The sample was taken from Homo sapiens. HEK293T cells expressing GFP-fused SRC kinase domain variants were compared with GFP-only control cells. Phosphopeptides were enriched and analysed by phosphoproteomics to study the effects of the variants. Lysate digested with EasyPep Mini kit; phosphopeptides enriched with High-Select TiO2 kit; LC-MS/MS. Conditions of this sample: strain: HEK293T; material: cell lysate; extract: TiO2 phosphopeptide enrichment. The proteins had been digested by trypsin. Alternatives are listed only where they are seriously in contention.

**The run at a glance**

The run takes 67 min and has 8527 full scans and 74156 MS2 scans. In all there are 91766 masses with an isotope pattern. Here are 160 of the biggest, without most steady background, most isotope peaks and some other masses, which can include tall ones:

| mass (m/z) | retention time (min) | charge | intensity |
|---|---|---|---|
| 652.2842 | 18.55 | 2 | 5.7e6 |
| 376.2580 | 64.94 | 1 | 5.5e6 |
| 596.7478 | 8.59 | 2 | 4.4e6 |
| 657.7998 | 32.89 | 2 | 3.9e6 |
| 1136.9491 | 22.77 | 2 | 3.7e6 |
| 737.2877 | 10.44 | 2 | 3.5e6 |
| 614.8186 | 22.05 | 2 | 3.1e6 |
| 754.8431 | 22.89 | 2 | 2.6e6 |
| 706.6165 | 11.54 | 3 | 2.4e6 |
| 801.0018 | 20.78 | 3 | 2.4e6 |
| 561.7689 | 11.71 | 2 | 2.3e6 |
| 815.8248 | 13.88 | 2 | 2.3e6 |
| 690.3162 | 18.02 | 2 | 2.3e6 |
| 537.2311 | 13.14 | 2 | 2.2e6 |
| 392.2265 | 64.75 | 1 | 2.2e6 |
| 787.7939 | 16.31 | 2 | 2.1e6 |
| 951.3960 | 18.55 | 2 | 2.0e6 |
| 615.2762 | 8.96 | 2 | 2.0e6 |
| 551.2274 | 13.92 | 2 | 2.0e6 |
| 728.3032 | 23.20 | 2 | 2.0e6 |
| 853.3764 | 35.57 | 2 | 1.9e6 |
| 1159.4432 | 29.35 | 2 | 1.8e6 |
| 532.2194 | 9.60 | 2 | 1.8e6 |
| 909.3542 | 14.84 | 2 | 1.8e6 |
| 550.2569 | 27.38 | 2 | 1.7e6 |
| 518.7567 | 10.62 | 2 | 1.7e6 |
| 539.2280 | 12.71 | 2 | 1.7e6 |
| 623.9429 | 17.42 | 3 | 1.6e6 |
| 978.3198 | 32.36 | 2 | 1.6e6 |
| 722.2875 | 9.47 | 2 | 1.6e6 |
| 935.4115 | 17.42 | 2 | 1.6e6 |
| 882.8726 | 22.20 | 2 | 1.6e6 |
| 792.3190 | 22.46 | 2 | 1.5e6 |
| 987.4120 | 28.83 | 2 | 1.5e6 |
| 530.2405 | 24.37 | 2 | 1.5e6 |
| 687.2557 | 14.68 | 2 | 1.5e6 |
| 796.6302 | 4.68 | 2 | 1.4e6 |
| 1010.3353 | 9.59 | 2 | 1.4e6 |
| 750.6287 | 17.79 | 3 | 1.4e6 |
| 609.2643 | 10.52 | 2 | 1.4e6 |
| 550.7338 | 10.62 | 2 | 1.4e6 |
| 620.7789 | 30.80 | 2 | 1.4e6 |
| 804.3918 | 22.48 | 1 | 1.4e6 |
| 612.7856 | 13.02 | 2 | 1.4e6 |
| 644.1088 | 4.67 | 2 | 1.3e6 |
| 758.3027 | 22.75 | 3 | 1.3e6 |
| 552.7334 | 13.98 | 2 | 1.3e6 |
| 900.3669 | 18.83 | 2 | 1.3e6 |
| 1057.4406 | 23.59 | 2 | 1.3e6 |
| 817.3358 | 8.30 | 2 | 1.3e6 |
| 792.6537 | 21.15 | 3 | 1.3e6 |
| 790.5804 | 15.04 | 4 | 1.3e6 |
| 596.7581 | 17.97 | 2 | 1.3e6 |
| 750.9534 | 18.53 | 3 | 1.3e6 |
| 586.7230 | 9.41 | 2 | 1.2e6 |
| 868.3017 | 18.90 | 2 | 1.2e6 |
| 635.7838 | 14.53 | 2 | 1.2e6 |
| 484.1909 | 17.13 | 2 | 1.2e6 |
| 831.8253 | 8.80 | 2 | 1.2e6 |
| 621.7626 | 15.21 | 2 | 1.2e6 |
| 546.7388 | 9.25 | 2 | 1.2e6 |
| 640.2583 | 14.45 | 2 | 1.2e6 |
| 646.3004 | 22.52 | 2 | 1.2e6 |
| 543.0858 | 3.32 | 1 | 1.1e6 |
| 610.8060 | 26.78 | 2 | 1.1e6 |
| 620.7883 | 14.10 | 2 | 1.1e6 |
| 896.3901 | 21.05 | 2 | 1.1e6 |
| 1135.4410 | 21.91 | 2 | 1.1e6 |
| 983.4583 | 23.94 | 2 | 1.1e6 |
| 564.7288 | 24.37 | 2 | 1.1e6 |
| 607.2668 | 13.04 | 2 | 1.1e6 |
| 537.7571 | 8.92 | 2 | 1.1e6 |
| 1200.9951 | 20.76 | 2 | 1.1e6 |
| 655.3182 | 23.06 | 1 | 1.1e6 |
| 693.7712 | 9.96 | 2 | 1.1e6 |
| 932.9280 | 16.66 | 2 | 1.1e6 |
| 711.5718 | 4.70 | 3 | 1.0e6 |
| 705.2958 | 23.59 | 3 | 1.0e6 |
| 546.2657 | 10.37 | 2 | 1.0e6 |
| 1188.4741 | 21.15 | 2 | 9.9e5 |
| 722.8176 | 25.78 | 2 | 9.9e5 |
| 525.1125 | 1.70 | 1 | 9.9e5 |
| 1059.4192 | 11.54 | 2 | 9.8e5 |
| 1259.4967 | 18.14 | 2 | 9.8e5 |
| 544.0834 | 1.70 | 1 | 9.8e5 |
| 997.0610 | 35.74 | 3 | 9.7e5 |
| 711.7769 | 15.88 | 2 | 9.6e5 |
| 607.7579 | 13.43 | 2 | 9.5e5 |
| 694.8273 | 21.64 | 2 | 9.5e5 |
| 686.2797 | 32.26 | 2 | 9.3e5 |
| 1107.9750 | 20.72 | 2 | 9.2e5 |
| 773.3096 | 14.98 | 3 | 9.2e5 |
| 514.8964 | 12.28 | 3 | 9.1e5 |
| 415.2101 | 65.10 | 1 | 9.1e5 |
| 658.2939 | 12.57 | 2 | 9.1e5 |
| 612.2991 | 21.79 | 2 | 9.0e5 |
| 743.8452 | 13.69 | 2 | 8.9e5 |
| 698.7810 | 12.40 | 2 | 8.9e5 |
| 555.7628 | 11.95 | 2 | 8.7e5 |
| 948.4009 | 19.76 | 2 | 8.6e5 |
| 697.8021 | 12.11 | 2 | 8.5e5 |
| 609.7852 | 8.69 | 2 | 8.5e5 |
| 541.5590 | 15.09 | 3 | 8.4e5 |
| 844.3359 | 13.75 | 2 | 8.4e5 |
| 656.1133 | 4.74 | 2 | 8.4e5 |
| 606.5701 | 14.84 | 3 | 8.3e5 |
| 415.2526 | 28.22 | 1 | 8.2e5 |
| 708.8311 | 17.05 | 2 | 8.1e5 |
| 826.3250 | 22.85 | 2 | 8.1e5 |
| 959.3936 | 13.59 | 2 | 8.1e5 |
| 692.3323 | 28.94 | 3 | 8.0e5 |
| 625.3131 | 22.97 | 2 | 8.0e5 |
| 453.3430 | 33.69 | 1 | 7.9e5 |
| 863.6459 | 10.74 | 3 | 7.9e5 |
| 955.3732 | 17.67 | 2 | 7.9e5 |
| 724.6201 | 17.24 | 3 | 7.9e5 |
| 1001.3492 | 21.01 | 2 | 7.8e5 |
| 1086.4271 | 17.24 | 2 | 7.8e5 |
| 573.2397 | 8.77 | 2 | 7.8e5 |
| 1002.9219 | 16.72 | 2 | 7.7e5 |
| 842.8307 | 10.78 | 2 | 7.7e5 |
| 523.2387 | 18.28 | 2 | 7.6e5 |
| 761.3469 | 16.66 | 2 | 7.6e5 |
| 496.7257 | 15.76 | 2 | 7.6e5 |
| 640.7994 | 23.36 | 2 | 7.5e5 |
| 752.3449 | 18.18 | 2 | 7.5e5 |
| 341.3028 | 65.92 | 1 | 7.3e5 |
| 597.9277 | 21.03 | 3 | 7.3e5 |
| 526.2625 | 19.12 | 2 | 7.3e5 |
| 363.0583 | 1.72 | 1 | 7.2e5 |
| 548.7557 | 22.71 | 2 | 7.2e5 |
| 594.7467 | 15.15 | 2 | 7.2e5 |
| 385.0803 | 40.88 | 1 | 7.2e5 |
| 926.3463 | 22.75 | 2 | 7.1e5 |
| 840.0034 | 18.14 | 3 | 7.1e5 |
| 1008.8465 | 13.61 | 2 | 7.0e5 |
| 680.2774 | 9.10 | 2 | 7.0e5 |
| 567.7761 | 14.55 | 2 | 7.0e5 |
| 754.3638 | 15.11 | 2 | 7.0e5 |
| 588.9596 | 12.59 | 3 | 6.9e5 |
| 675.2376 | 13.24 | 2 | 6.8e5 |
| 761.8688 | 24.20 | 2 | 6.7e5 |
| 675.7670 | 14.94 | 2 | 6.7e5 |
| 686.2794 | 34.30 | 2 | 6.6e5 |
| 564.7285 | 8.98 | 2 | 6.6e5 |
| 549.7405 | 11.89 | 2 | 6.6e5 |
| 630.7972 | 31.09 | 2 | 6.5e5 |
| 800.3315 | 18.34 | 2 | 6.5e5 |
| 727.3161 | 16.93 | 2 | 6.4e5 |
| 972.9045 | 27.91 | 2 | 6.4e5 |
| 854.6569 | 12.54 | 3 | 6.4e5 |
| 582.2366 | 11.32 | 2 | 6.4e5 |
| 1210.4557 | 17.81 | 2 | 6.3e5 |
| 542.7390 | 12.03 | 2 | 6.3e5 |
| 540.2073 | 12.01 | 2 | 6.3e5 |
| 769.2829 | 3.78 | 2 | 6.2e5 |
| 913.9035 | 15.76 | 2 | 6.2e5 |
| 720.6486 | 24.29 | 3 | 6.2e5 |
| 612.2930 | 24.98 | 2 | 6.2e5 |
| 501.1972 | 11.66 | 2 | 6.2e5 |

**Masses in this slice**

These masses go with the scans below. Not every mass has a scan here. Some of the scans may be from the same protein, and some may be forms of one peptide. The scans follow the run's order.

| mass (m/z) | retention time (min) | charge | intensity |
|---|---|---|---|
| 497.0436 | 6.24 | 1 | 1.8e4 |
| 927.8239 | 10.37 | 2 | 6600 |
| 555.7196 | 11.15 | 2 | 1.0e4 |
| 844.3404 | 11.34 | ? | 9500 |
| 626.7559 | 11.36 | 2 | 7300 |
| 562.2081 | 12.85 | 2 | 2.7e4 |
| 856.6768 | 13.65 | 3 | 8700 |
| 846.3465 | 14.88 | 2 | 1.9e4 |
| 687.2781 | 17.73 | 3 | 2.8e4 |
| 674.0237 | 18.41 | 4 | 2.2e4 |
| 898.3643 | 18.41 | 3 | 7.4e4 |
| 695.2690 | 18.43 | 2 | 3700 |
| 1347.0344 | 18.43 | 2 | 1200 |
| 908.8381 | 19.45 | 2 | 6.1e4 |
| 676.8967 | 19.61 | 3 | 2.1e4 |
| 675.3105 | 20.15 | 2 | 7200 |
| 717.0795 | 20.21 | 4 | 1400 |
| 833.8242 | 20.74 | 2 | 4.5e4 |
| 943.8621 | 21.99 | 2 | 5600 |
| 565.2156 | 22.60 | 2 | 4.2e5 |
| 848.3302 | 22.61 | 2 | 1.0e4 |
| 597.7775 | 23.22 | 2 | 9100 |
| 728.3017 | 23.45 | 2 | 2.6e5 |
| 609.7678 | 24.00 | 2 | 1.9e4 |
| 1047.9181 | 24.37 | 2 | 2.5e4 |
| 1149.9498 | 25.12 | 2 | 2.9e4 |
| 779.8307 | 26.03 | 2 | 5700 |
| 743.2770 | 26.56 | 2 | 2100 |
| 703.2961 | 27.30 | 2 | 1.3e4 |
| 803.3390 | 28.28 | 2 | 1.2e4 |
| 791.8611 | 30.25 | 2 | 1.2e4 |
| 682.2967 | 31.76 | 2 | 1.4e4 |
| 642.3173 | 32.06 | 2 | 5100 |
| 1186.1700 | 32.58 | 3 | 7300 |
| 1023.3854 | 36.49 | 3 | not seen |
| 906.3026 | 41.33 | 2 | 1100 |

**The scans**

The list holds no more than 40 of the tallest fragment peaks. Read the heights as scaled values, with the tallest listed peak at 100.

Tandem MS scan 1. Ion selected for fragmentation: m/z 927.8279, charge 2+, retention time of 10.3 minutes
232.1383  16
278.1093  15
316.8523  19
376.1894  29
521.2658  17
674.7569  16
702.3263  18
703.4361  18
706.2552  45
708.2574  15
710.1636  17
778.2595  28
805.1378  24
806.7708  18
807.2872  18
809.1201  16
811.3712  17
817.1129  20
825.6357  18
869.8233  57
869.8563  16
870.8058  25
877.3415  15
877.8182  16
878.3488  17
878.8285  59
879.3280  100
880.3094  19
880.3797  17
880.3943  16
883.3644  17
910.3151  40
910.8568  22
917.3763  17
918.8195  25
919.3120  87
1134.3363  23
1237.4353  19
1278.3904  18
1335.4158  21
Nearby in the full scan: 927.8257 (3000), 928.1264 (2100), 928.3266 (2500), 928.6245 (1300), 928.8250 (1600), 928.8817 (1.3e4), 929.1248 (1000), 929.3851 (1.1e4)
First choice: NQGGYGGSSS[+79.9663]SSSY[+79.9663]GSGR
P(correct): 0.45
Also possible: NQGGYGGSS[+79.9663]SSSSY[+79.9663]GSGR, 0.25
Same sequence; the site is what is uncertain.
Protein: Heterogeneous nuclear ribonucleoprotein A1 (HNRNPA1, P09651) (or a close relative), if the peptide is right
Explained peaks (first sequence): {"y2": 232.14, "internal GGY": 278.11, "y4": 376.19, "y6": 706.26, "y15^2": 778.26, "y16^2": 806.77, "y17^2": 870.81, "b10-98": 877.34, "b10-98 iso1": 878.35, "prec-98^2": 878.83, "prec-98^2 iso1": 879.33, "y8": 880.31, "prec-18^2": 918.82, "prec-17^2": 919.31, "y10": 1134.34, "y13-98": 1237.44, "y12": 1278.39, "y13": 1335.42}

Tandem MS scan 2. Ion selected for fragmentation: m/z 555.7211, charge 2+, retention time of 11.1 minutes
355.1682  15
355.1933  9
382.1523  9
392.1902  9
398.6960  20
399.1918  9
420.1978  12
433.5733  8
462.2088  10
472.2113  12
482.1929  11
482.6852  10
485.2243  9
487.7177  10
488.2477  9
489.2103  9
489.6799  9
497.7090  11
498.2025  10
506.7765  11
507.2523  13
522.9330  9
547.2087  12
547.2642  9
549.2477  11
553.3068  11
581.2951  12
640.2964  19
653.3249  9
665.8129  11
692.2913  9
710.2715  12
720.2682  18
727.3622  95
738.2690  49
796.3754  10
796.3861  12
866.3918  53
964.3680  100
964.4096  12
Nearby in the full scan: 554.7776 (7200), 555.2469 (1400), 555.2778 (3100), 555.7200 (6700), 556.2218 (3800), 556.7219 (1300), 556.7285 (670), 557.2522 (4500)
First choice: SES[+79.9663]PKEPEQ
P(correct): 0.98
Also possible: none
Protein: Heterogeneous nuclear ribonucleoprotein A1 (HNRNPA1, P09651) (or a close relative)
Explained peaks: {"y3-18": 355.17, "y7-98^2": 398.70, "b8^2": 482.69, "prec-17^2": 547.21, "internal PKEPE": 581.30, "b6-98": 640.30, "a6": 710.27, "b6-18": 720.27, "y6": 727.36, "b6": 738.27, "y7-98": 796.39, "b8-98": 866.39, "b8": 964.37}

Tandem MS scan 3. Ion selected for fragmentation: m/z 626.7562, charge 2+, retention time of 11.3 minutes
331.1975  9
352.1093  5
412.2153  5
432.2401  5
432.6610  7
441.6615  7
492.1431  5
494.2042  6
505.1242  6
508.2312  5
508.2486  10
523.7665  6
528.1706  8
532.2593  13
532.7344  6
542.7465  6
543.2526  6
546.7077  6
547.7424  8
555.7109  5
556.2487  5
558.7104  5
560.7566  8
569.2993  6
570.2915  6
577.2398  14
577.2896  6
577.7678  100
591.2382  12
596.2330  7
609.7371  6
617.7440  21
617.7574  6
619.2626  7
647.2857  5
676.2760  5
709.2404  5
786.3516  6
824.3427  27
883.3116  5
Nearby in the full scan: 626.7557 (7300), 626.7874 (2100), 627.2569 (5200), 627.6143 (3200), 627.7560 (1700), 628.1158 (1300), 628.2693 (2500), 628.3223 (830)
First choice: AALDHSC[+57.0215]S[+79.9663]PSK
P(correct): 0.65
Also possible: AALDHS[+79.9663]C[+57.0215]SPSK, 0.30
Same sequence; the site is what is uncertain.
Protein: Kinesin-like protein KIF24 (KIF24, Q5T7B8)
Explained peaks (first sequence): {"y3": 331.20, "y7-18^2": 432.66, "y7^2": 441.66, "b5": 508.25, "y9-18^2": 546.71, "y9^2": 555.71, "prec-98^2": 577.77, "y10^2": 591.24, "prec-18^2": 617.74, "y6-98": 647.29, "b8-98": 824.34}

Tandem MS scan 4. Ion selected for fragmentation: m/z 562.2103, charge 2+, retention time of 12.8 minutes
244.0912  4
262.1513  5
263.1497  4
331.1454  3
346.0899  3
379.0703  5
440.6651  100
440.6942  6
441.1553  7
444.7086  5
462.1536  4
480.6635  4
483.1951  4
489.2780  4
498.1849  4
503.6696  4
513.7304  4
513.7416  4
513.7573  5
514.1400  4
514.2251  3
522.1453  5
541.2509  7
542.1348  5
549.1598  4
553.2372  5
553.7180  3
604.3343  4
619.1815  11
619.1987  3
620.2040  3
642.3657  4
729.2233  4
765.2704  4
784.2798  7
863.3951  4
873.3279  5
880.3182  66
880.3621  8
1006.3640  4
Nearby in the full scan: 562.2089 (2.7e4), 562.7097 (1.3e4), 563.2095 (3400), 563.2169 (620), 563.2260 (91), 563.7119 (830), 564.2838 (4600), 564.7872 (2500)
First choice: ENPYY[+79.9663]DSR
P(correct): 0.75
Also possible: none
Protein: Clathrin heavy chain 1 (CLTC, Q00610), if the peptide is right
Explained peaks: {"b2": 244.09, "y2": 262.15, "y6^2": 440.67, "y4": 620.20, "b5-18": 729.22, "y6": 880.32}

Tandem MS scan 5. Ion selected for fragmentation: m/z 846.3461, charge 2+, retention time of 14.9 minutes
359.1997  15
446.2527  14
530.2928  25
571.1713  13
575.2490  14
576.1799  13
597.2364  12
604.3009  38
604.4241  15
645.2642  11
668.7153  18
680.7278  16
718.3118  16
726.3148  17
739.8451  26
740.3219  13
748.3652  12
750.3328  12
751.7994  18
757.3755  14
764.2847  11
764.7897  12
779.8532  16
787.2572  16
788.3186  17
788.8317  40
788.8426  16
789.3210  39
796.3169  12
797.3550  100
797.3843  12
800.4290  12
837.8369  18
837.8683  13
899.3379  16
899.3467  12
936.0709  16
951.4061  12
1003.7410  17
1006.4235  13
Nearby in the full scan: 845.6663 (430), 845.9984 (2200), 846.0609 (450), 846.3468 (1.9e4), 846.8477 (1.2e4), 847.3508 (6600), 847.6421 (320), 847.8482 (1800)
First choice: AASSSS[+79.9663]PGS[+79.9663]PVASSPSR
P(correct): 0.50
Also possible: AASSS[+79.9663]SPGS[+79.9663]PVASSPSR, 0.15; AASSS[+79.9663]S[+79.9663]PGSPVASSPSR, 0.05; AASS[+79.9663]SS[+79.9663]PGSPVASSPSR, 0.05
Same sequence; the site is what is uncertain.
Protein: Golgi-specific brefeldin A-resistance guanine nucleotide exchange factor 1 (GBF1, Q92538), if the peptide is right
Explained peaks (first sequence): {"y3": 359.20, "b6": 571.17, "y6": 604.30, "y15-98^2": 726.31, "prec-98^2": 797.36, "y8": 800.43, "prec-17^2": 837.84, "y10-18": 1006.42}

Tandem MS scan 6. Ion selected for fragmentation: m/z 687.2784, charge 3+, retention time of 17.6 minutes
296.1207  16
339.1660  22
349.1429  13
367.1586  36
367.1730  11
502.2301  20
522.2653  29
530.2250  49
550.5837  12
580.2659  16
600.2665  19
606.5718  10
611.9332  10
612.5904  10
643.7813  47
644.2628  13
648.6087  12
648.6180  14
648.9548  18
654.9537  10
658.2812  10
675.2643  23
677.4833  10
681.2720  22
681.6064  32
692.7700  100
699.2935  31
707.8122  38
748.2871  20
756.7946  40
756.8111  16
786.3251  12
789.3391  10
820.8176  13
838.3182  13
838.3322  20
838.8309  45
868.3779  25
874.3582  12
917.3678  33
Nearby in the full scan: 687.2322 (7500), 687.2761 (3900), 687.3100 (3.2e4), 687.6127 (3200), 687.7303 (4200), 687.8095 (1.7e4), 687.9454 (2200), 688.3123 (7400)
First choice: EPSAYQSSTRS[+79.9663]PS[+79.9663]PYSR
P(correct): 0.55
Also possible: EPSAYQSS[+79.9663]TRSPS[+79.9663]PYSR, 0.15; EPSAYQSST[+79.9663]RSPS[+79.9663]PYSR, 0.10
Same sequence; the site is what is uncertain.
Protein: Cyclin-dependent kinase 12 (CDK12, Q9NYV4), if the peptide is right
Explained peaks (first sequence): {"b3-18": 296.12, "b4-18": 367.16, "y4": 522.27, "b5-18": 530.23, "y10-98^2": 600.27, "y11-98^2": 643.78, "y16^3": 644.26, "b6-18": 658.28, "prec-18^3": 681.27, "prec-17^3": 681.61, "y11^2": 692.77, "y12-98^2": 707.81, "y12-17^2": 748.29, "y12^2": 756.79, "y6": 786.33, "y13-98^2": 789.34, "y13^2": 838.33, "y15-98^2": 868.38, "y15^2": 917.37}

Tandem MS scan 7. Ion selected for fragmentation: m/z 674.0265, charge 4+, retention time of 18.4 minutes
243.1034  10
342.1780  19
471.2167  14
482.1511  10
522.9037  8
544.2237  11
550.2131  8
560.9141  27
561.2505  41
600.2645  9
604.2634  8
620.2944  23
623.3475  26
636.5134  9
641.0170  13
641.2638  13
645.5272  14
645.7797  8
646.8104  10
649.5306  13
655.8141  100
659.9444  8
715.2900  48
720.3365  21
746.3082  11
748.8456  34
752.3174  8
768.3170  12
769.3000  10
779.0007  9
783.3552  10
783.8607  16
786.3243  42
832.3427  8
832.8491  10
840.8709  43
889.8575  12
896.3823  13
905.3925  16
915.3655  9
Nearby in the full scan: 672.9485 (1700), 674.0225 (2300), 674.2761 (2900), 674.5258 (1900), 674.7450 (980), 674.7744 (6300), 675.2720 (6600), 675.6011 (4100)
First choice: NQVEEDAEDS[+79.9663]GEADDEEKPEIHK
P(correct): 0.99
Also possible: none
Protein: WD repeat and HMG-box DNA-binding protein 1 (WDHD1, O75717)
Explained peaks: {"b3": 342.18, "b4": 471.22, "b5": 600.26, "y10^2": 620.29, "y5": 623.35, "y11-18^2": 646.81, "prec-98^4": 649.53, "y11^2": 655.81, "b6": 715.29, "y12^2": 720.34, "y13^2": 748.85, "b7-18": 768.32, "b7-17": 769.30, "y14-98^2": 783.36, "y14-98^2 iso1": 783.86, "b7": 786.32, "y14^2": 832.34, "y14^2 iso1": 832.85, "y15-98^2": 840.87, "y15^2": 889.86, "y16-98^2": 905.39, "b8": 915.37}

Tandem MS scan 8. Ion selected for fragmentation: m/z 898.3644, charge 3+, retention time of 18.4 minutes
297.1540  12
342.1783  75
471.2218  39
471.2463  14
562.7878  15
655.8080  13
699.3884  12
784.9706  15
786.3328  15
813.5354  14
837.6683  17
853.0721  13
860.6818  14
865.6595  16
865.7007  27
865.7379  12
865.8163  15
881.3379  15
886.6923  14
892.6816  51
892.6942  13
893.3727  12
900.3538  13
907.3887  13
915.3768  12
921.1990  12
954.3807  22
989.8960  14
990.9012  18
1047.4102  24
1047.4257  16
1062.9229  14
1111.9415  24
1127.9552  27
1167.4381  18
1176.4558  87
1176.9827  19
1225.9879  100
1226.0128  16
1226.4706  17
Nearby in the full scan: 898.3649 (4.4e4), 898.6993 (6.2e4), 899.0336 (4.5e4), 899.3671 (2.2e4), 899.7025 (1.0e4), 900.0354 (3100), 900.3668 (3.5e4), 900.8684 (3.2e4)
The same neutral mass as scan 7, at another charge and at about the same time. The peaks in common include scan 7's b3, b4, b7, b8 and y11^2.
First choice: NQVEEDAEDS[+79.9663]GEADDEEKPEIHK
P(correct): 0.90
Also possible: none
Protein: WD repeat and HMG-box DNA-binding protein 1 (WDHD1, O75717)
Explained peaks: {"b3": 342.18, "b4": 471.22, "y9^2": 562.79, "y11^2": 655.81, "b7": 786.33, "prec-98^3": 865.70, "y15-17^2": 881.34, "prec-17^3": 892.68, "b8": 915.38, "y16^2": 954.38, "y17^2": 989.90, "y18^2": 1047.41, "y19^2": 1111.94, "y20-18^2": 1167.44, "y20^2": 1176.46, "y21-98^2": 1176.98, "y21^2": 1225.99}

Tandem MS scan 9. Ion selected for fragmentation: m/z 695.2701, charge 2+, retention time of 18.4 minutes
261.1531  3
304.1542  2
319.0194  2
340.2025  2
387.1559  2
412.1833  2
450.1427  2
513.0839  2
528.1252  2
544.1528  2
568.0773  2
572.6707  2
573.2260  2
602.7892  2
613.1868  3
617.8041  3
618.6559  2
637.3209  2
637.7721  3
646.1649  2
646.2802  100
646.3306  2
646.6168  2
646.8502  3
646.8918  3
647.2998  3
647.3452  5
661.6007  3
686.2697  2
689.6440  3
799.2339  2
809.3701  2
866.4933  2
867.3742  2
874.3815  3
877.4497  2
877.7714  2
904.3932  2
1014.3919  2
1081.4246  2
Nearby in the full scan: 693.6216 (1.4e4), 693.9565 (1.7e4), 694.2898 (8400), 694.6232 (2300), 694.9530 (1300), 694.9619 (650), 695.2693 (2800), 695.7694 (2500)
First choice: DS[+79.9663]DDERPSFGGK
P(correct): 0.90
Also possible: none
Protein: Tuftelin-interacting protein 11 (TFIP11, Q9UBB9)
Explained peaks: {"y3": 261.15, "b4": 513.08, "b5-98": 544.15, "b11-98^2": 573.23, "prec-98^2": 646.28, "prec-18^2": 686.27, "y8": 877.45}

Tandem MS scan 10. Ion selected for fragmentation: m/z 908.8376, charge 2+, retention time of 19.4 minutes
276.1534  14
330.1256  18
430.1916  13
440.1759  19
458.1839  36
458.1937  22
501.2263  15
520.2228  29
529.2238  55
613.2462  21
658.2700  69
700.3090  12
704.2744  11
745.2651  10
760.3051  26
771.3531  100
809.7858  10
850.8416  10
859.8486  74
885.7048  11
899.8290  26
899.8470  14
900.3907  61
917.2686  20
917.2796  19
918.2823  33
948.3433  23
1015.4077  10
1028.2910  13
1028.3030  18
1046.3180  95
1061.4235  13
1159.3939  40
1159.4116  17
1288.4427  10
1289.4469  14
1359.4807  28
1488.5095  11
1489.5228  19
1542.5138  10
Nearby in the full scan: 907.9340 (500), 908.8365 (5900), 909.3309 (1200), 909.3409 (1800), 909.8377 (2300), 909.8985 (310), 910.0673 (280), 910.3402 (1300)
First choice: GAAEEAELEDS[+79.9663]DDEEK
P(correct): 0.99
Also possible: none
Protein: Tuftelin-interacting protein 11 (TFIP11, Q9UBB9)
Explained peaks: {"y2": 276.15, "a5": 430.19, "b5-18": 440.18, "b5": 458.18, "a6": 501.23, "y4": 520.22, "b6": 529.22, "b7": 658.27, "y6-98": 704.27, "y13-98^2": 760.31, "b8": 771.35, "prec-98^2": 859.85, "prec-18^2": 899.83, "b9": 900.39, "y7": 917.28, "y8-98": 948.34, "b10": 1015.41, "y8-18": 1028.30, "y8": 1046.32, "y9-98": 1061.42, "y9": 1159.41, "y10": 1288.44, "y10 iso1": 1289.45, "y11": 1359.48, "y12": 1488.51, "y12 iso1": 1489.52}

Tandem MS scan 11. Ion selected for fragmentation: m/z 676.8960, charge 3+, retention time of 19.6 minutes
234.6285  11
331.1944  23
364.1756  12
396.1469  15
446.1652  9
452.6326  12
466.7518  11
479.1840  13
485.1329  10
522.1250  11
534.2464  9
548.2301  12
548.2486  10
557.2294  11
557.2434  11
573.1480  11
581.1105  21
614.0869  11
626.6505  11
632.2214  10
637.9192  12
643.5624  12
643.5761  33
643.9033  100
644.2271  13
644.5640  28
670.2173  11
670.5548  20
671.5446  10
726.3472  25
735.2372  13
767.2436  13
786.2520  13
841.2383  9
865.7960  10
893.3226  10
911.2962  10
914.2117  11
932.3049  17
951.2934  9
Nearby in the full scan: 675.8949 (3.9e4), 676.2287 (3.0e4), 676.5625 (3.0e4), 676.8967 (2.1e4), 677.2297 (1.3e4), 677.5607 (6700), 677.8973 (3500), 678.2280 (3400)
First choice: IC[+57.0215]C[+57.0215]T[+79.9663]EKLY[+79.9663]EEDDM[+15.9949]F
P(correct): 0.60
Also possible: none
Protein: Beta-defensin 114 (DEFB114, Q30KQ6), if the peptide is right
Explained peaks: {"prec-98^3": 644.23, "prec-98^3 iso1": 644.56, "b9-18^2": 670.22, "b10-17^2": 735.24, "b13^2": 932.30}

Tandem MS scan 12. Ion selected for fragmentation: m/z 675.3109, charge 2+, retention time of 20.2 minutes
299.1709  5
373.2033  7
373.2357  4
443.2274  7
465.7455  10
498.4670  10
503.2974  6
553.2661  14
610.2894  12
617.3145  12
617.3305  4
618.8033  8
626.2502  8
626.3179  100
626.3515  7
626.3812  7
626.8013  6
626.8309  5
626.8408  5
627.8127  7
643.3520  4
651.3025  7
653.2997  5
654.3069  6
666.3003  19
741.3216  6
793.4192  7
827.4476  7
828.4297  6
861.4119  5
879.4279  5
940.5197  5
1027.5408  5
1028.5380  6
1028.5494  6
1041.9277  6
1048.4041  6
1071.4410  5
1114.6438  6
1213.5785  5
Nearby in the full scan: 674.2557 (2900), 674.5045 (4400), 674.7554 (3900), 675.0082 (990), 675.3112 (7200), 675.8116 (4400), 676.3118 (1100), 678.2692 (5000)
First choice: HSSLGQSLS[+79.9663]PEK
P(correct): 0.70
Also possible: HSSLGQS[+79.9663]LSPEK, 0.25
Same sequence; the site is what is uncertain.
Protein: Retroelement silencing factor 1 (RESF1, Q9HCM1)
Explained peaks (first sequence): {"internal LGQ": 299.17, "y3": 373.20, "b11-98^2": 553.27, "b6": 610.29, "prec-98^2": 626.32, "y5": 653.30, "prec-18^2": 666.30, "b9-98": 879.43, "y9-98": 940.52, "y10-98": 1027.54, "y10-98 iso1": 1028.54, "y10-98 iso1": 1028.55}

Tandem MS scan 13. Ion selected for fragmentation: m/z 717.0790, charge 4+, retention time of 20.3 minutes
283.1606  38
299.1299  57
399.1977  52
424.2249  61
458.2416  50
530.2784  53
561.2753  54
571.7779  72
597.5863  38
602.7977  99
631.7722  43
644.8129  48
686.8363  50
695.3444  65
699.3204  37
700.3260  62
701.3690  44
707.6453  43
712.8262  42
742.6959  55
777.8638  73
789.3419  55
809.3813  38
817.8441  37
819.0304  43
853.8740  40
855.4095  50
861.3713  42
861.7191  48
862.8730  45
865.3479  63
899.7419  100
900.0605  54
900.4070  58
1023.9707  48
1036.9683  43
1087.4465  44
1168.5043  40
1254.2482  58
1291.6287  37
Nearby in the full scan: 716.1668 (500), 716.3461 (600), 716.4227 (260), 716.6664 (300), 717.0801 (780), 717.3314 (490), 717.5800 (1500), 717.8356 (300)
First choice: APPQTHLPSGASSGTGSASATHGGGS[+79.9663]PPGTR
P(correct): 0.55
Also possible: none
Protein: Large proline-rich protein BAG6 (BAG6, P46379), if the peptide is right
Explained peaks: {"b14^2": 644.81, "b15-17^2": 686.84, "b15^2": 695.34, "y30^4": 699.32, "y24^3": 707.65, "prec-17^4": 712.83, "y17^2": 789.34, "y18^2": 817.84, "y19^2": 861.37, "y9": 865.35, "y29^3": 899.74}

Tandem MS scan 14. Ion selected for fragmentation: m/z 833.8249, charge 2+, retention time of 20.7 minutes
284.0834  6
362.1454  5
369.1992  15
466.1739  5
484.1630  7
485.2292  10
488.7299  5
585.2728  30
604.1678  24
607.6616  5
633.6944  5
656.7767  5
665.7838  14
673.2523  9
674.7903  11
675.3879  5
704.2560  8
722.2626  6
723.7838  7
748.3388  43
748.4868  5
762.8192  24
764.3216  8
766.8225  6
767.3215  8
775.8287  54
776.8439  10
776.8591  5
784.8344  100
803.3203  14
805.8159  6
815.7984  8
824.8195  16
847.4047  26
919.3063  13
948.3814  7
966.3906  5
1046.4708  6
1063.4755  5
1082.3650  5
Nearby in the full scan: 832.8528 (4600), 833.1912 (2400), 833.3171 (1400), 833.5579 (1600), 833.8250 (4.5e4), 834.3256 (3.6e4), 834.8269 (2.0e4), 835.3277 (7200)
First choice: GYTS[+79.9663]DSEVYTDHGR
P(correct): 0.90
Also possible: GYT[+79.9663]SDSEVYTDHGR, 0.05
Same sequence; the site is what is uncertain.
Protein: Golgi-specific brefeldin A-resistance guanine nucleotide exchange factor 1 (GBF1, Q92538)
Explained peaks (first sequence): {"y3": 369.20, "y8^2": 488.73, "y5": 585.27, "b5": 604.17, "y11^2": 673.25, "y12-98^2": 674.79, "b7-98": 722.26, "y12^2": 723.78, "y6": 748.34, "prec-98^2": 784.83, "prec-18^2": 824.82, "y7": 847.40, "b8": 919.31, "y9-17": 1046.47, "y9": 1063.48, "b9": 1082.37}

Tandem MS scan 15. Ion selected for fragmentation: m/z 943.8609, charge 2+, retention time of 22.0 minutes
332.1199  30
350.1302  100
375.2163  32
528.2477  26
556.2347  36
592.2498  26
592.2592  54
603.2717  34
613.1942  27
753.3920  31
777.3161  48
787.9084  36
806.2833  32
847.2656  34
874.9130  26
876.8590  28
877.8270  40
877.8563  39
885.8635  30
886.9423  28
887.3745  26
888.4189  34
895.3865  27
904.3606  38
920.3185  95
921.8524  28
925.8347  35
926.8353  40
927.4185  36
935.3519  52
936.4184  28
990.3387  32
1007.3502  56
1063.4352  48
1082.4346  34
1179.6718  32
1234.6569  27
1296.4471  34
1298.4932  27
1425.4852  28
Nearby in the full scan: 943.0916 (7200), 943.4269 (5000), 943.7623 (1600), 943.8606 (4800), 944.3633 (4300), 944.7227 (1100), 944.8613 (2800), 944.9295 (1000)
First choice: DSFIENSSSNC[+57.0215]TS[+79.9663]GSSK
P(correct): 0.25
Also possible: DSFIENSSSNC[+57.0215]TSGSS[+79.9663]K, 0.20; DSFIENSSSNC[+57.0215]TSGS[+79.9663]SK, 0.20; DSFIENSSSNC[+57.0215]T[+79.9663]SGSSK, 0.10
Same sequence; the site is what is uncertain.
Protein: Ataxin-2 (ATXN2, Q99700), if the peptide is right
Explained peaks (first sequence): {"b3-18": 332.12, "b3": 350.13, "b5": 592.26, "y7": 806.28, "y16-17^2": 877.83, "y8": 920.32, "prec-17^2": 935.35, "y9-17": 990.34, "y9": 1007.35, "b10-18": 1063.44}

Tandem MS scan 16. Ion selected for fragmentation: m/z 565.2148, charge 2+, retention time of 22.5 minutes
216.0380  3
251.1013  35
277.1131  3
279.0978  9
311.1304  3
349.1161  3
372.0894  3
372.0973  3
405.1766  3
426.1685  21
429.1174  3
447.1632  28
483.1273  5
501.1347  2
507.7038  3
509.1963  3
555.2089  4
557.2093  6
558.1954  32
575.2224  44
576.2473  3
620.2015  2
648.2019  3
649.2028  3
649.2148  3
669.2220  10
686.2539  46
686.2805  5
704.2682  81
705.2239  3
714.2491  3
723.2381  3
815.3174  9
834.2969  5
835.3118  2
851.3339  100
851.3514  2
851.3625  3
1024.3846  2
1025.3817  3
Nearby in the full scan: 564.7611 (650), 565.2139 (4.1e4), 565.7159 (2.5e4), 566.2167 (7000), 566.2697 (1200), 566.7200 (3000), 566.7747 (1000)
First choice: DYFEQY[+79.9663]GK
P(correct): 0.99
Also possible: none
Protein: Heterogeneous nuclear ribonucleoprotein A1 (HNRNPA1, P09651) (or a close relative)
Explained peaks: {"a2": 251.10, "b2": 279.10, "internal QY[+79.9663]": 372.10, "internal FEQ": 405.18, "b3": 426.17, "internal QY[+79.9663]G": 429.12, "y3": 447.16, "internal EQY[+79.9663]-18": 483.13, "internal EQY[+79.9663]": 501.13, "y7^2": 507.70, "b4": 555.21, "y4-18": 557.21, "y4-17": 558.20, "y4": 575.22, "y5-18": 686.25, "y5": 704.27, "y6": 851.33}

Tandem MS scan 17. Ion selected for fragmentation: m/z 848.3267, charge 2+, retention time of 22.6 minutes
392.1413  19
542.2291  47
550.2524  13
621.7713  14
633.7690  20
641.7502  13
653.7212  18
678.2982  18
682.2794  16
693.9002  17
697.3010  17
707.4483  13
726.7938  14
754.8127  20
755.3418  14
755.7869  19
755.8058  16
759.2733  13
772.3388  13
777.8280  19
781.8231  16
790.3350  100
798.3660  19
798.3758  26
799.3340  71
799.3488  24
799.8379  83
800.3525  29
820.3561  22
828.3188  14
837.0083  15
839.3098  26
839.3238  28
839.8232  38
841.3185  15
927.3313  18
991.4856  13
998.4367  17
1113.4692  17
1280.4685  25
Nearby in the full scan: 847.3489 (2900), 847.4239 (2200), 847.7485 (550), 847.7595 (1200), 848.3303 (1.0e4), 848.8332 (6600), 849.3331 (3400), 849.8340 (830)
First choice: ADGATS[+79.9663]DDLDLHDDR
P(correct): 0.85
Also possible: none
Protein: Tight junction protein 1 (TJP1, Q07157)
Explained peaks: {"y4": 542.23, "y12^2": 726.79, "prec-98^2": 799.33, "prec-98^2 iso1": 799.84, "b9-98": 828.32, "prec-18^2": 839.32, "prec-17^2": 839.82, "y8": 998.44, "y9": 1113.47, "y10": 1280.47}

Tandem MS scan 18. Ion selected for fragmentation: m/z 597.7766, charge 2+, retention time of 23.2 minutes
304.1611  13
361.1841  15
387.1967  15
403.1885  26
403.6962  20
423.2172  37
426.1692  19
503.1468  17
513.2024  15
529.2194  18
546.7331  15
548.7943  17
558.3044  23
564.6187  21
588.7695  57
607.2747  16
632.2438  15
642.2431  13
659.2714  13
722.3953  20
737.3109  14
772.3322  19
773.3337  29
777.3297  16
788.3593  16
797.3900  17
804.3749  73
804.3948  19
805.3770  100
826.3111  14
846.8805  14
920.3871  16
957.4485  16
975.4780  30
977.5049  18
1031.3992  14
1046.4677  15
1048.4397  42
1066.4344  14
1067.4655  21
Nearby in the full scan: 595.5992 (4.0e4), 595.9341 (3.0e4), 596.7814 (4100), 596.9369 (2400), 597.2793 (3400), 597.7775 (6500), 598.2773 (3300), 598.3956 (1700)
First choice: KTY[+79.9663]GEIFEK
P(correct): 0.85
Also possible: none
Protein: NADH dehydrogenase [ubiquinone] 1 subunit C2 (NDUFC2, O95298)
Explained peaks: {"y3": 423.22, "prec-98^2": 548.79, "prec-18^2": 588.77, "b6": 772.33, "b8-17": 1031.40, "b8": 1048.44, "y8": 1066.43}

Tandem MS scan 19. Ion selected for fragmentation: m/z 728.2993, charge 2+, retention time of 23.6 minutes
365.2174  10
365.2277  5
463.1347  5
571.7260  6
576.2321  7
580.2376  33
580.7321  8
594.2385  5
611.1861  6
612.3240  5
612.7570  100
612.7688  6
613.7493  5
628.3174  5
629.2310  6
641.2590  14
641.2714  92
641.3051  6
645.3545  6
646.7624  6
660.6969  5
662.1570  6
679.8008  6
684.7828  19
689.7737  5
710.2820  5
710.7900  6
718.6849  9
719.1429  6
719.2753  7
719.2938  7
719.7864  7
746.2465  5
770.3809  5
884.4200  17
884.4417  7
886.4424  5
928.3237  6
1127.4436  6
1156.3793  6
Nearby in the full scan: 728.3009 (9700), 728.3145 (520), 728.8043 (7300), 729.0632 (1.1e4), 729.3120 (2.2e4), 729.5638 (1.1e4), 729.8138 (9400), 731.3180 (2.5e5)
First choice: SSGPY[+79.9663]GGGGQYFAK
P(correct): 0.99
Also possible: none
Protein: Heterogeneous nuclear ribonucleoprotein A1 (HNRNPA1, P09651) (or a close relative)
Explained peaks: {"y3": 365.22, "b6-18": 611.19, "y11^2": 612.76, "y12^2": 641.27, "y13^2": 684.78, "prec-18^2": 719.29, "prec-17^2": 719.79, "y7": 770.38, "y9": 884.42, "b10": 928.32, "y10": 1127.44}

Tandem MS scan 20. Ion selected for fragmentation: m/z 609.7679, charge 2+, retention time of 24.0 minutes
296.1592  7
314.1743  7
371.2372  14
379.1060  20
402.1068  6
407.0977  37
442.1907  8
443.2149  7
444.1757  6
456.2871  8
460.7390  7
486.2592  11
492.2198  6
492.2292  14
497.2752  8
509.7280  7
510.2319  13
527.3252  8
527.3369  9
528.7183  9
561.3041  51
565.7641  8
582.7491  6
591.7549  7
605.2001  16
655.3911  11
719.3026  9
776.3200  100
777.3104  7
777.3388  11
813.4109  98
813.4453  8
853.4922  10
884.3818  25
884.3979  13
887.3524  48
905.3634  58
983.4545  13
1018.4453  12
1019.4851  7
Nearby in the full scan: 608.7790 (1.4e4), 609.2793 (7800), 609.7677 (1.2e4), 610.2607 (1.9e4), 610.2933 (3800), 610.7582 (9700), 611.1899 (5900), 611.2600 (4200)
First choice: EAIEGTY[+79.9663]IDK
P(correct): 0.85
Also possible: none
Protein: Small ribosomal subunit protein uS17 (RPS11, P62280)
Explained peaks: {"b3-18": 296.16, "b3": 314.17, "internal GTY[+79.9663]": 402.11, "b4": 443.21, "y7-18^2": 444.18, "y8^2": 509.73, "y5": 719.30, "y6": 776.32, "y7-18": 887.35, "y7": 905.36, "y8": 1018.45}

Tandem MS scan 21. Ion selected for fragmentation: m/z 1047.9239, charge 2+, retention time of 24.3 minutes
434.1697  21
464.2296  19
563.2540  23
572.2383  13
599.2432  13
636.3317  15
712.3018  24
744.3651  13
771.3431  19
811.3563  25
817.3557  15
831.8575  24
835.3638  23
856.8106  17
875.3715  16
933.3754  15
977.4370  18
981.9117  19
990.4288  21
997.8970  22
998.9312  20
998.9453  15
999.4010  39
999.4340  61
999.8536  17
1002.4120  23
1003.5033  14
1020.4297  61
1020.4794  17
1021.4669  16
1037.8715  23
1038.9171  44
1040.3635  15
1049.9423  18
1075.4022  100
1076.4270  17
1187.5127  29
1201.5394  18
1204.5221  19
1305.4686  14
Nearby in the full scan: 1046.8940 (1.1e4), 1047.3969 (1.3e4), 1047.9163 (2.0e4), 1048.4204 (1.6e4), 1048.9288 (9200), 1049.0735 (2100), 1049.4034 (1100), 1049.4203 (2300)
First choice: GGTTSWGTSGQPS[+79.9663]PSYDSSR
P(correct): 0.50
Also possible: none
Protein: Transcription factor 12 (TCF12, Q99081), if the peptide is right
Explained peaks: {"b6-18": 572.24, "y7": 811.36, "b9-18": 817.36, "b9": 835.36, "y9-98": 977.44, "y18-18^2": 981.91, "prec-98^2": 998.93, "b11-18": 1002.41, "b11": 1020.43, "prec-18^2": 1038.92, "y9": 1075.40}

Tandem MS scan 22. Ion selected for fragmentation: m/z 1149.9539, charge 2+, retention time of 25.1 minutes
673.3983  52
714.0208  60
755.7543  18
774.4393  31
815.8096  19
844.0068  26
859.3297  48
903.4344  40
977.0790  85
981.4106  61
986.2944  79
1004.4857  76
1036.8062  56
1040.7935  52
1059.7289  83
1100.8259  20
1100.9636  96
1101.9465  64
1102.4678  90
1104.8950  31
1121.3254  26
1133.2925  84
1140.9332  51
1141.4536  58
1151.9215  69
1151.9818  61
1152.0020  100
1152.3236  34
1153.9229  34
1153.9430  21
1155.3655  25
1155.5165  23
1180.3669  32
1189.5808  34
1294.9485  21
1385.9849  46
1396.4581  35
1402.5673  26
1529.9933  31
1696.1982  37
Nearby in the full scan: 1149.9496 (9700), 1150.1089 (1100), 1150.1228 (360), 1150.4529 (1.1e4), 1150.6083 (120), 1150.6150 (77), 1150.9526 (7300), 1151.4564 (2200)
First choice: YFDNKDDDS[+79.9663]DTETSNDLPK
P(correct): 0.50
Also possible: DTKDNYC[+57.0215]IIS[+79.9663]SSEESELDN, 0.05
Protein: Zinc finger protein 639 (ZNF639, Q9UID6), if the peptide is right
Explained peaks (first sequence): {"y8": 903.43, "y9": 1004.49, "prec-98^2": 1100.96, "prec-18^2": 1140.93, "prec-17^2": 1141.45, "b9": 1180.37, "b11": 1396.46}

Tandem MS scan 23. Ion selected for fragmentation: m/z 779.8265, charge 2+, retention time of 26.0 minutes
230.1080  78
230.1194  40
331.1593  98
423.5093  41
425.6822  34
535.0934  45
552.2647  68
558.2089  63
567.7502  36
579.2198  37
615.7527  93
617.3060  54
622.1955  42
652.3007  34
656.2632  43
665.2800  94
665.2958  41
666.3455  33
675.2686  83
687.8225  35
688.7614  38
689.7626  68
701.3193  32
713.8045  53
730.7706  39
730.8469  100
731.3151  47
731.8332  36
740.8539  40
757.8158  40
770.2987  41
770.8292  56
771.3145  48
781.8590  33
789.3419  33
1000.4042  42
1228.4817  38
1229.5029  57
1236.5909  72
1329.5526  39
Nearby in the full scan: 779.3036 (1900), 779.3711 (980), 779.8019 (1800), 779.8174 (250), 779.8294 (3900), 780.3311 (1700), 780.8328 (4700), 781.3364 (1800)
First choice: SHTS[+79.9663]EGAHLDITPN
P(correct): 0.60
Also possible: SHT[+79.9663]SEGAHLDITPN, 0.25; S[+79.9663]HTSEGAHLDITPN, 0.10
Same sequence; the site is what is uncertain.
Protein: Protein NDRG1 (NDRG1, Q92597)
Explained peaks (first sequence): {"y3": 331.16, "b10^2": 558.21, "b5": 622.20, "b12-18^2": 656.26, "b12^2": 665.28, "b13^2": 713.80, "prec-98^2": 730.85, "prec-18^2": 770.83, "prec-17^2": 771.31, "b8-98": 789.34, "b9": 1000.40, "b11": 1228.48, "y12-98": 1236.59, "b12": 1329.55}

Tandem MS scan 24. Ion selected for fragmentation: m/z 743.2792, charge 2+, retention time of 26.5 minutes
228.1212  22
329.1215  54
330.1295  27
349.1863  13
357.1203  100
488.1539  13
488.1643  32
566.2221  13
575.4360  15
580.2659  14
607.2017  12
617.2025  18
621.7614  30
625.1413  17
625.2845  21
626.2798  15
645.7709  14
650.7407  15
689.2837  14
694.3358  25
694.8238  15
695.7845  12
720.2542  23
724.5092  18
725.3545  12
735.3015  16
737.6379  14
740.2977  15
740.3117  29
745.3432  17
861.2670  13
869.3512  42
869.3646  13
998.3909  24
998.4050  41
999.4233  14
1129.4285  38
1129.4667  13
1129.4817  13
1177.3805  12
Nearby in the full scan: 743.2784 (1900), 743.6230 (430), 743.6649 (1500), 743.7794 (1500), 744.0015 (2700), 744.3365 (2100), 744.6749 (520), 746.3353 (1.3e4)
First choice: Y[+79.9663]LMEEDEDAYK
P(correct): 0.99
Also possible: none
Protein: Large ribosomal subunit protein uL18 (RPL5, P46777)
Explained peaks: {"a2": 329.12, "b2": 357.12, "b3": 488.16, "b4": 617.20, "y10^2": 621.76, "y5": 625.28, "y6": 740.31, "b6": 861.27, "y7": 869.35, "y8": 998.39, "y9": 1129.43}

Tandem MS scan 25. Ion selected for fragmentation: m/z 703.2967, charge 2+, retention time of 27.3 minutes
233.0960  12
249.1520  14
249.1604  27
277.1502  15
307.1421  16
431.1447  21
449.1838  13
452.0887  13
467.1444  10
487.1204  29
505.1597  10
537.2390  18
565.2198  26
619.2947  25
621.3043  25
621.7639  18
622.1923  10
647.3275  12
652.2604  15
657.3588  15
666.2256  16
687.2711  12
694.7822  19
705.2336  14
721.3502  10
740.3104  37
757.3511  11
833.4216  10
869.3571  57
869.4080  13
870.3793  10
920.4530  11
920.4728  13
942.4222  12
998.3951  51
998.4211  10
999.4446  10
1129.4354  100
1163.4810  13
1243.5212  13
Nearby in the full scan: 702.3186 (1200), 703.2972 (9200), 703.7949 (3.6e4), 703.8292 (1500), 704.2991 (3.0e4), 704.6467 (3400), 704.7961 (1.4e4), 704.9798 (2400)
Compared with scan 24, this peptide measures about 79.96 Da lighter. Shared peaks include scan 24's y6, y7, y8, y9 and y10^2. Shifted by that mass: that scan's b4 to 537.24.
First choice: YLMEEDEDAYK
P(correct): 0.99
Also possible: none
Protein: Large ribosomal subunit protein uL18 (RPL5, P46777)
Explained peaks: {"a2": 249.16, "internal DEDA": 431.14, "internal MEED": 505.16, "b4": 537.24, "y9^2": 565.22, "y10^2": 621.76, "prec-17^2": 694.78, "y6": 740.31, "y7": 869.36, "y8": 998.40, "y9": 1129.44}

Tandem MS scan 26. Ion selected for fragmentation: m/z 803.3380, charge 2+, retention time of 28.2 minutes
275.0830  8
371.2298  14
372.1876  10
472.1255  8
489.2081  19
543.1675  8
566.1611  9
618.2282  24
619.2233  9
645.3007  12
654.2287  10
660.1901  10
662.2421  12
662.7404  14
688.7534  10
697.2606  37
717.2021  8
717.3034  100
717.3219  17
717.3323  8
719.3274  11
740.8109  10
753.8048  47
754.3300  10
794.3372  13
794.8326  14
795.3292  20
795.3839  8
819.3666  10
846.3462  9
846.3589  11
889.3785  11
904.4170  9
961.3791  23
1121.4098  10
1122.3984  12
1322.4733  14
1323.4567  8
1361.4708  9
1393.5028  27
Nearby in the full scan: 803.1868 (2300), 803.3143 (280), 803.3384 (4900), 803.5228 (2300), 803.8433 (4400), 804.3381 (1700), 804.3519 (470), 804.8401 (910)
First choice: VLASNC[+57.0215]DEPMY[+79.9663]VK
P(correct): 0.99
Also possible: none
Protein: Small ribosomal subunit protein eS12 (RPS12, P25398)
Explained peaks: {"internal NC[+57.0215]": 275.08, "b4": 371.23, "y3": 489.21, "y9^2": 618.23, "b6": 645.30, "y11-17^2": 688.75, "y11^2": 697.26, "y5": 717.30, "y12^2": 753.80, "prec-18^2": 794.34, "prec-17^2": 794.83, "prec-17^2 iso1": 795.33, "y6": 846.35, "b8": 889.38, "y7": 961.38, "y8": 1121.41, "y10": 1322.47, "y11": 1393.50}

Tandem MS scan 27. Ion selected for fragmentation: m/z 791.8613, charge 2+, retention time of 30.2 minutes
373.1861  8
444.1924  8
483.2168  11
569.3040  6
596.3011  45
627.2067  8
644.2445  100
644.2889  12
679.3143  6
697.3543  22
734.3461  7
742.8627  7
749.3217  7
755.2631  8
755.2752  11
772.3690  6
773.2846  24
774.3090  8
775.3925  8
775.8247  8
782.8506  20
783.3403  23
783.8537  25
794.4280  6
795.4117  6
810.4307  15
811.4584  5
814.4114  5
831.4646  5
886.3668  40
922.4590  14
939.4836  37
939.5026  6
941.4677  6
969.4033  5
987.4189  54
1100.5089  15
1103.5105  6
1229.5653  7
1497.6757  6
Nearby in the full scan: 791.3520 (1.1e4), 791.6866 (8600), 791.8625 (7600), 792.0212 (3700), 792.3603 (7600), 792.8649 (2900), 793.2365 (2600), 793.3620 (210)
First choice: PQEQLTLEPY[+79.9663]ER
P(correct): 0.99
Also possible: none
Protein: rRNA 2'-O-methyltransferase fibrillarin (FBL, P22087) (or a close relative)
Explained peaks: {"b4": 483.22, "b5": 596.30, "y4-17": 627.21, "y4": 644.24, "y10^2": 679.31, "b6": 697.35, "prec-98^2": 742.86, "y5-18": 755.28, "y5": 773.28, "prec-18^2": 782.85, "prec-17^2": 783.34, "b7": 810.43, "y6": 886.37, "b8-17": 922.46, "b8": 939.48, "y7-18": 969.40, "y7": 987.42, "y8": 1100.51}

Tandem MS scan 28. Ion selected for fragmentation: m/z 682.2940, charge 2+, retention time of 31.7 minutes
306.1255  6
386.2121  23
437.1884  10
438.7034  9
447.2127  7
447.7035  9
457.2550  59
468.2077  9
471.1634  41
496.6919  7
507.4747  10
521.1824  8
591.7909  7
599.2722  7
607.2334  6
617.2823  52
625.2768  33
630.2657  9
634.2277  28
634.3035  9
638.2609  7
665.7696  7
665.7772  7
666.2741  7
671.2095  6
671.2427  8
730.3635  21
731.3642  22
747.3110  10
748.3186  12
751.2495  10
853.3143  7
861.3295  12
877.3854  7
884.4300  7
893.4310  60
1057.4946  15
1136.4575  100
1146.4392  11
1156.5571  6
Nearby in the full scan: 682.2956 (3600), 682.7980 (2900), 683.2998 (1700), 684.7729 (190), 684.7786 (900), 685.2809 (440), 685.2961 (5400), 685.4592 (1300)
First choice: NIY[+79.9663]YLC[+57.0215]APNR
P(correct): 0.99
Also possible: none
Protein: Heat shock protein 75 kDa, mitochondrial (TRAP1, Q12931)
Explained peaks: {"y3": 386.21, "internal YLC[+57.0215]": 437.19, "y7-17^2": 438.70, "y7^2": 447.21, "y4": 457.26, "b3": 471.16, "y5": 617.28, "y9^2": 625.28, "b4": 634.23, "y6": 730.36, "b5": 747.31, "y7": 893.43, "y8": 1136.46}

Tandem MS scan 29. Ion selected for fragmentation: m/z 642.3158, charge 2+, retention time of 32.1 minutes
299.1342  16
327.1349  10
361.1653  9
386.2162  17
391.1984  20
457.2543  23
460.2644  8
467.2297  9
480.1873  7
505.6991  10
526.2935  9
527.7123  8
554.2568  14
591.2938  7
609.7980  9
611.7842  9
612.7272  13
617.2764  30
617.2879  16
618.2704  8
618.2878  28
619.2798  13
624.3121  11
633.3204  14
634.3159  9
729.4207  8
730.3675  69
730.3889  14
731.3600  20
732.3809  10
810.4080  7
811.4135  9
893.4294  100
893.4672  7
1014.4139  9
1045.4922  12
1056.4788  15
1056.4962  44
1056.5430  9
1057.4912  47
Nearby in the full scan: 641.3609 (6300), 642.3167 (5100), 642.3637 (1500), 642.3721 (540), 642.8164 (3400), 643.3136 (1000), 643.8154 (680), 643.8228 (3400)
Compared with scan 28, this peptide measures about 79.96 Da lighter. Recurring here: scan 28's y3, y4, y5, y6 and y7. Moved by the same mass: that scan's b3 to 391.20, y8 to 1056.50.
First choice: NIYYLC[+57.0215]APNR
P(correct): 0.99
Also possible: none
Protein: Heat shock protein 75 kDa, mitochondrial (TRAP1, Q12931)
Explained peaks: {"internal YY": 327.13, "y3": 386.22, "b3": 391.20, "y4": 457.25, "b4": 554.26, "y5": 617.29, "y6": 730.37, "y7": 893.43, "y8": 1056.50, "y8 iso1": 1057.49}

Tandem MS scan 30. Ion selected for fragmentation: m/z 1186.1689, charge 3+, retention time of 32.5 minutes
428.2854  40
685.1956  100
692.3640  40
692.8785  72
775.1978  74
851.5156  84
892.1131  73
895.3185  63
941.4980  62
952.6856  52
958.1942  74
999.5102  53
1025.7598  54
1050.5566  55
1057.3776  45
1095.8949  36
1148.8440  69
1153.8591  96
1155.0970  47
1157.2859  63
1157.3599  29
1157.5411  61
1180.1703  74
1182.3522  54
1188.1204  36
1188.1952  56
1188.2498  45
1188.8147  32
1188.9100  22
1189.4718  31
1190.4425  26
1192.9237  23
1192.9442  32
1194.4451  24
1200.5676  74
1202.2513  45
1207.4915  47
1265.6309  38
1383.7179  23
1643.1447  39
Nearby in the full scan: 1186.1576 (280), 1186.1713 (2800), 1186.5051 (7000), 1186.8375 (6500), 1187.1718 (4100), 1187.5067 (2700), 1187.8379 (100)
First choice: DSS[+79.9663]GQEDETQSSNDDPSQSVASQDAQEIIRPR
P(correct): 0.25
Also possible: DS[+79.9663]SGQEDETQSSNDDPSQSVASQDAQEIIRPR, 0.20; DSSGQEDET[+79.9663]QSSNDDPSQSVASQDAQEIIRPR, 0.10
Same sequence; the site is what is uncertain.
Protein: Mesoderm induction early response protein 1 (MIER1, Q8N108), if the peptide is right
Explained peaks (first sequence): {"y12^2": 692.36, "y17^2": 941.50, "b10": 1157.36, "prec-18^3": 1180.17, "y22^2": 1200.57, "y12": 1383.72, "b30^2": 1643.14}

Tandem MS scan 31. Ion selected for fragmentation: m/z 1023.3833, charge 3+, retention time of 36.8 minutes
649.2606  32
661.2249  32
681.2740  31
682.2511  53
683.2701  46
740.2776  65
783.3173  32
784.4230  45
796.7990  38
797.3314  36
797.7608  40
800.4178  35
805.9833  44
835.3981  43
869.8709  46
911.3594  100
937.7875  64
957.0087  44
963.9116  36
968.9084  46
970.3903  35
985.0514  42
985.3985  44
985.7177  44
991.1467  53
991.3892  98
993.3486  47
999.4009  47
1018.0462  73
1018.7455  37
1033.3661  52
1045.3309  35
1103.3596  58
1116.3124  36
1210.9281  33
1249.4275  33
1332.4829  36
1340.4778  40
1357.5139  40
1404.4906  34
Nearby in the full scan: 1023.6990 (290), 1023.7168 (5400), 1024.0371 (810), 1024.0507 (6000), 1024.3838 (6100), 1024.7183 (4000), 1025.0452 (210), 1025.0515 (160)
First choice: no confident match

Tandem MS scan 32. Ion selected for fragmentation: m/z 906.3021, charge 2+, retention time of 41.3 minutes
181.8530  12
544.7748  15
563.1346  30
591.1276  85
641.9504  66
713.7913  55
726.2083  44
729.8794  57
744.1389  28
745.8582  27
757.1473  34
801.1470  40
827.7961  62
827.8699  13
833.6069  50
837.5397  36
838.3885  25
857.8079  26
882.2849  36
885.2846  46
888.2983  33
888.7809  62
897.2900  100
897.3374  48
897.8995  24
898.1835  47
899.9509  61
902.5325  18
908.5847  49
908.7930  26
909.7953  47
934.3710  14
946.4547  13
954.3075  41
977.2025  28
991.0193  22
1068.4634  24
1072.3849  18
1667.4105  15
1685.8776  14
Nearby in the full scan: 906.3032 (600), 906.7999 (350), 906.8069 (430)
First choice: SGY[+79.9663]QDM[+15.9949]PEY[+79.9663]ENFR
P(correct): 0.45
Also possible: S[+79.9663]GYQDM[+15.9949]PEY[+79.9663]ENFR, 0.10; S[+79.9663]GY[+79.9663]QDM[+15.9949]PEYENFR, 0.05
Same sequence; the site is what is uncertain.
Protein: Protein transport protein Sec23A (SEC23A, Q15436), if the peptide is right
Explained peaks (first sequence): {"prec-18^2": 897.29}

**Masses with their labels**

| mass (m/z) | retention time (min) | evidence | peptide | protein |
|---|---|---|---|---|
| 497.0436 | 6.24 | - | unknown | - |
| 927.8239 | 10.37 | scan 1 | NQGGYGGSSS[+79.9663]SSSY[+79.9663]GSGR (only a guess) | HNRNPA1 (or a close relative), if the peptide is right |
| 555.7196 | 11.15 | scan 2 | SES[+79.9663]PKEPEQ | HNRNPA1 (or a close relative) |
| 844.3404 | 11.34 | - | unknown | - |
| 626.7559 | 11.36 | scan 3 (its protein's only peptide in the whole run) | AALDHSC[+57.0215]S[+79.9663]PSK (site uncertain) | KIF24 (rests on one peptide) |
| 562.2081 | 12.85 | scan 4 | ENPYY[+79.9663]DSR (uncertain) | CLTC, if the peptide is right |
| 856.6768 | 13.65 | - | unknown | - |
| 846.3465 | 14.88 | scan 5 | AASSSS[+79.9663]PGS[+79.9663]PVASSPSR (uncertain) | GBF1, if the peptide is right |
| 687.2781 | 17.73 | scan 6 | EPSAYQSSTRS[+79.9663]PS[+79.9663]PYSR (uncertain) | CDK12, if the peptide is right |
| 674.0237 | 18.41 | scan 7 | NQVEEDAEDS[+79.9663]GEADDEEKPEIHK | WDHD1 |
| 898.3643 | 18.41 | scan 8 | NQVEEDAEDS[+79.9663]GEADDEEKPEIHK | WDHD1 |
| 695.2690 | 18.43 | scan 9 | DS[+79.9663]DDERPSFGGK | TFIP11 |
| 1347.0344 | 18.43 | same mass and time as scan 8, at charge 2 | NQVEEDAEDS[+79.9663]GEADDEEKPEIHK | WDHD1 |
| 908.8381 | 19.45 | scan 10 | GAAEEAELEDS[+79.9663]DDEEK | TFIP11 |
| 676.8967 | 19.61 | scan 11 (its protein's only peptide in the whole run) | IC[+57.0215]C[+57.0215]T[+79.9663]EKLY[+79.9663]EEDDM[+15.9949]F (uncertain) | DEFB114, if the peptide is right (rests on one peptide) |
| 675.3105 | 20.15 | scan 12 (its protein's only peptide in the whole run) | HSSLGQSLS[+79.9663]PEK (site uncertain) | RESF1 (rests on one peptide) |
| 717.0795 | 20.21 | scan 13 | APPQTHLPSGASSGTGSASATHGGGS[+79.9663]PPGTR (uncertain) | BAG6, if the peptide is right |
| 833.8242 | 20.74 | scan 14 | GYTS[+79.9663]DSEVYTDHGR (site uncertain) | GBF1 |
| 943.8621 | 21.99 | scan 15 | DSFIENSSSNC[+57.0215]TS[+79.9663]GSSK (only a guess) | ATXN2, if the peptide is right |
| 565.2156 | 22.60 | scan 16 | DYFEQY[+79.9663]GK | HNRNPA1 (or a close relative) |
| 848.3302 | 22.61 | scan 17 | ADGATS[+79.9663]DDLDLHDDR | TJP1 |
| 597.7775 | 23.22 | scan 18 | KTY[+79.9663]GEIFEK | NDUFC2 |
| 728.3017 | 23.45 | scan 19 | SSGPY[+79.9663]GGGGQYFAK | HNRNPA1 (or a close relative) |
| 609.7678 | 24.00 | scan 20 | EAIEGTY[+79.9663]IDK | RPS11 |
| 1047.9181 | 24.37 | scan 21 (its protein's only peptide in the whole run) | GGTTSWGTSGQPS[+79.9663]PSYDSSR (uncertain) | TCF12, if the peptide is right (rests on one peptide) |
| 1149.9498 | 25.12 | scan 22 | YFDNKDDDS[+79.9663]DTETSNDLPK (uncertain) | ZNF639, if the peptide is right |
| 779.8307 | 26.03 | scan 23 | SHTS[+79.9663]EGAHLDITPN (site uncertain) | NDRG1 |
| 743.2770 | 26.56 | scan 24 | Y[+79.9663]LMEEDEDAYK | RPL5 |
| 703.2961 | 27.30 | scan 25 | YLMEEDEDAYK | RPL5 |
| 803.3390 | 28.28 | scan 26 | VLASNC[+57.0215]DEPMY[+79.9663]VK | RPS12 |
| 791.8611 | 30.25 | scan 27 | PQEQLTLEPY[+79.9663]ER | FBL (or a close relative) |
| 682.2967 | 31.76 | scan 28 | NIY[+79.9663]YLC[+57.0215]APNR | TRAP1 |
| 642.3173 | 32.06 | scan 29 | NIYYLC[+57.0215]APNR | TRAP1 |
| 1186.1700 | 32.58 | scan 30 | DSS[+79.9663]GQEDETQSSNDDPSQSVASQDAQEIIRPR (only a guess) | MIER1, if the peptide is right |
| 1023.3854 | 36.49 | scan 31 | unknown | - |
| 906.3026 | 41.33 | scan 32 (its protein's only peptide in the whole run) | SGY[+79.9663]QDM[+15.9949]PEY[+79.9663]ENFR (only a guess) | SEC23A, if the peptide is right (rests on one peptide) |

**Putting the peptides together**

- Scans 2, 16 and 19: 3 peptides of Heterogeneous nuclear ribonucleoprotein A1 (HNRNPA1, P09651). These scans cover residues 4-12, 123-130 and 337-350 of its 372 residues. Each could also come from a close relative. Scan 1 may belong here too.
- Scans 9 and 10: 2 peptides of Tuftelin-interacting protein 11 (TFIP11, Q9UBB9). These scans cover residues 58-69 and 88-103 of its 837 residues.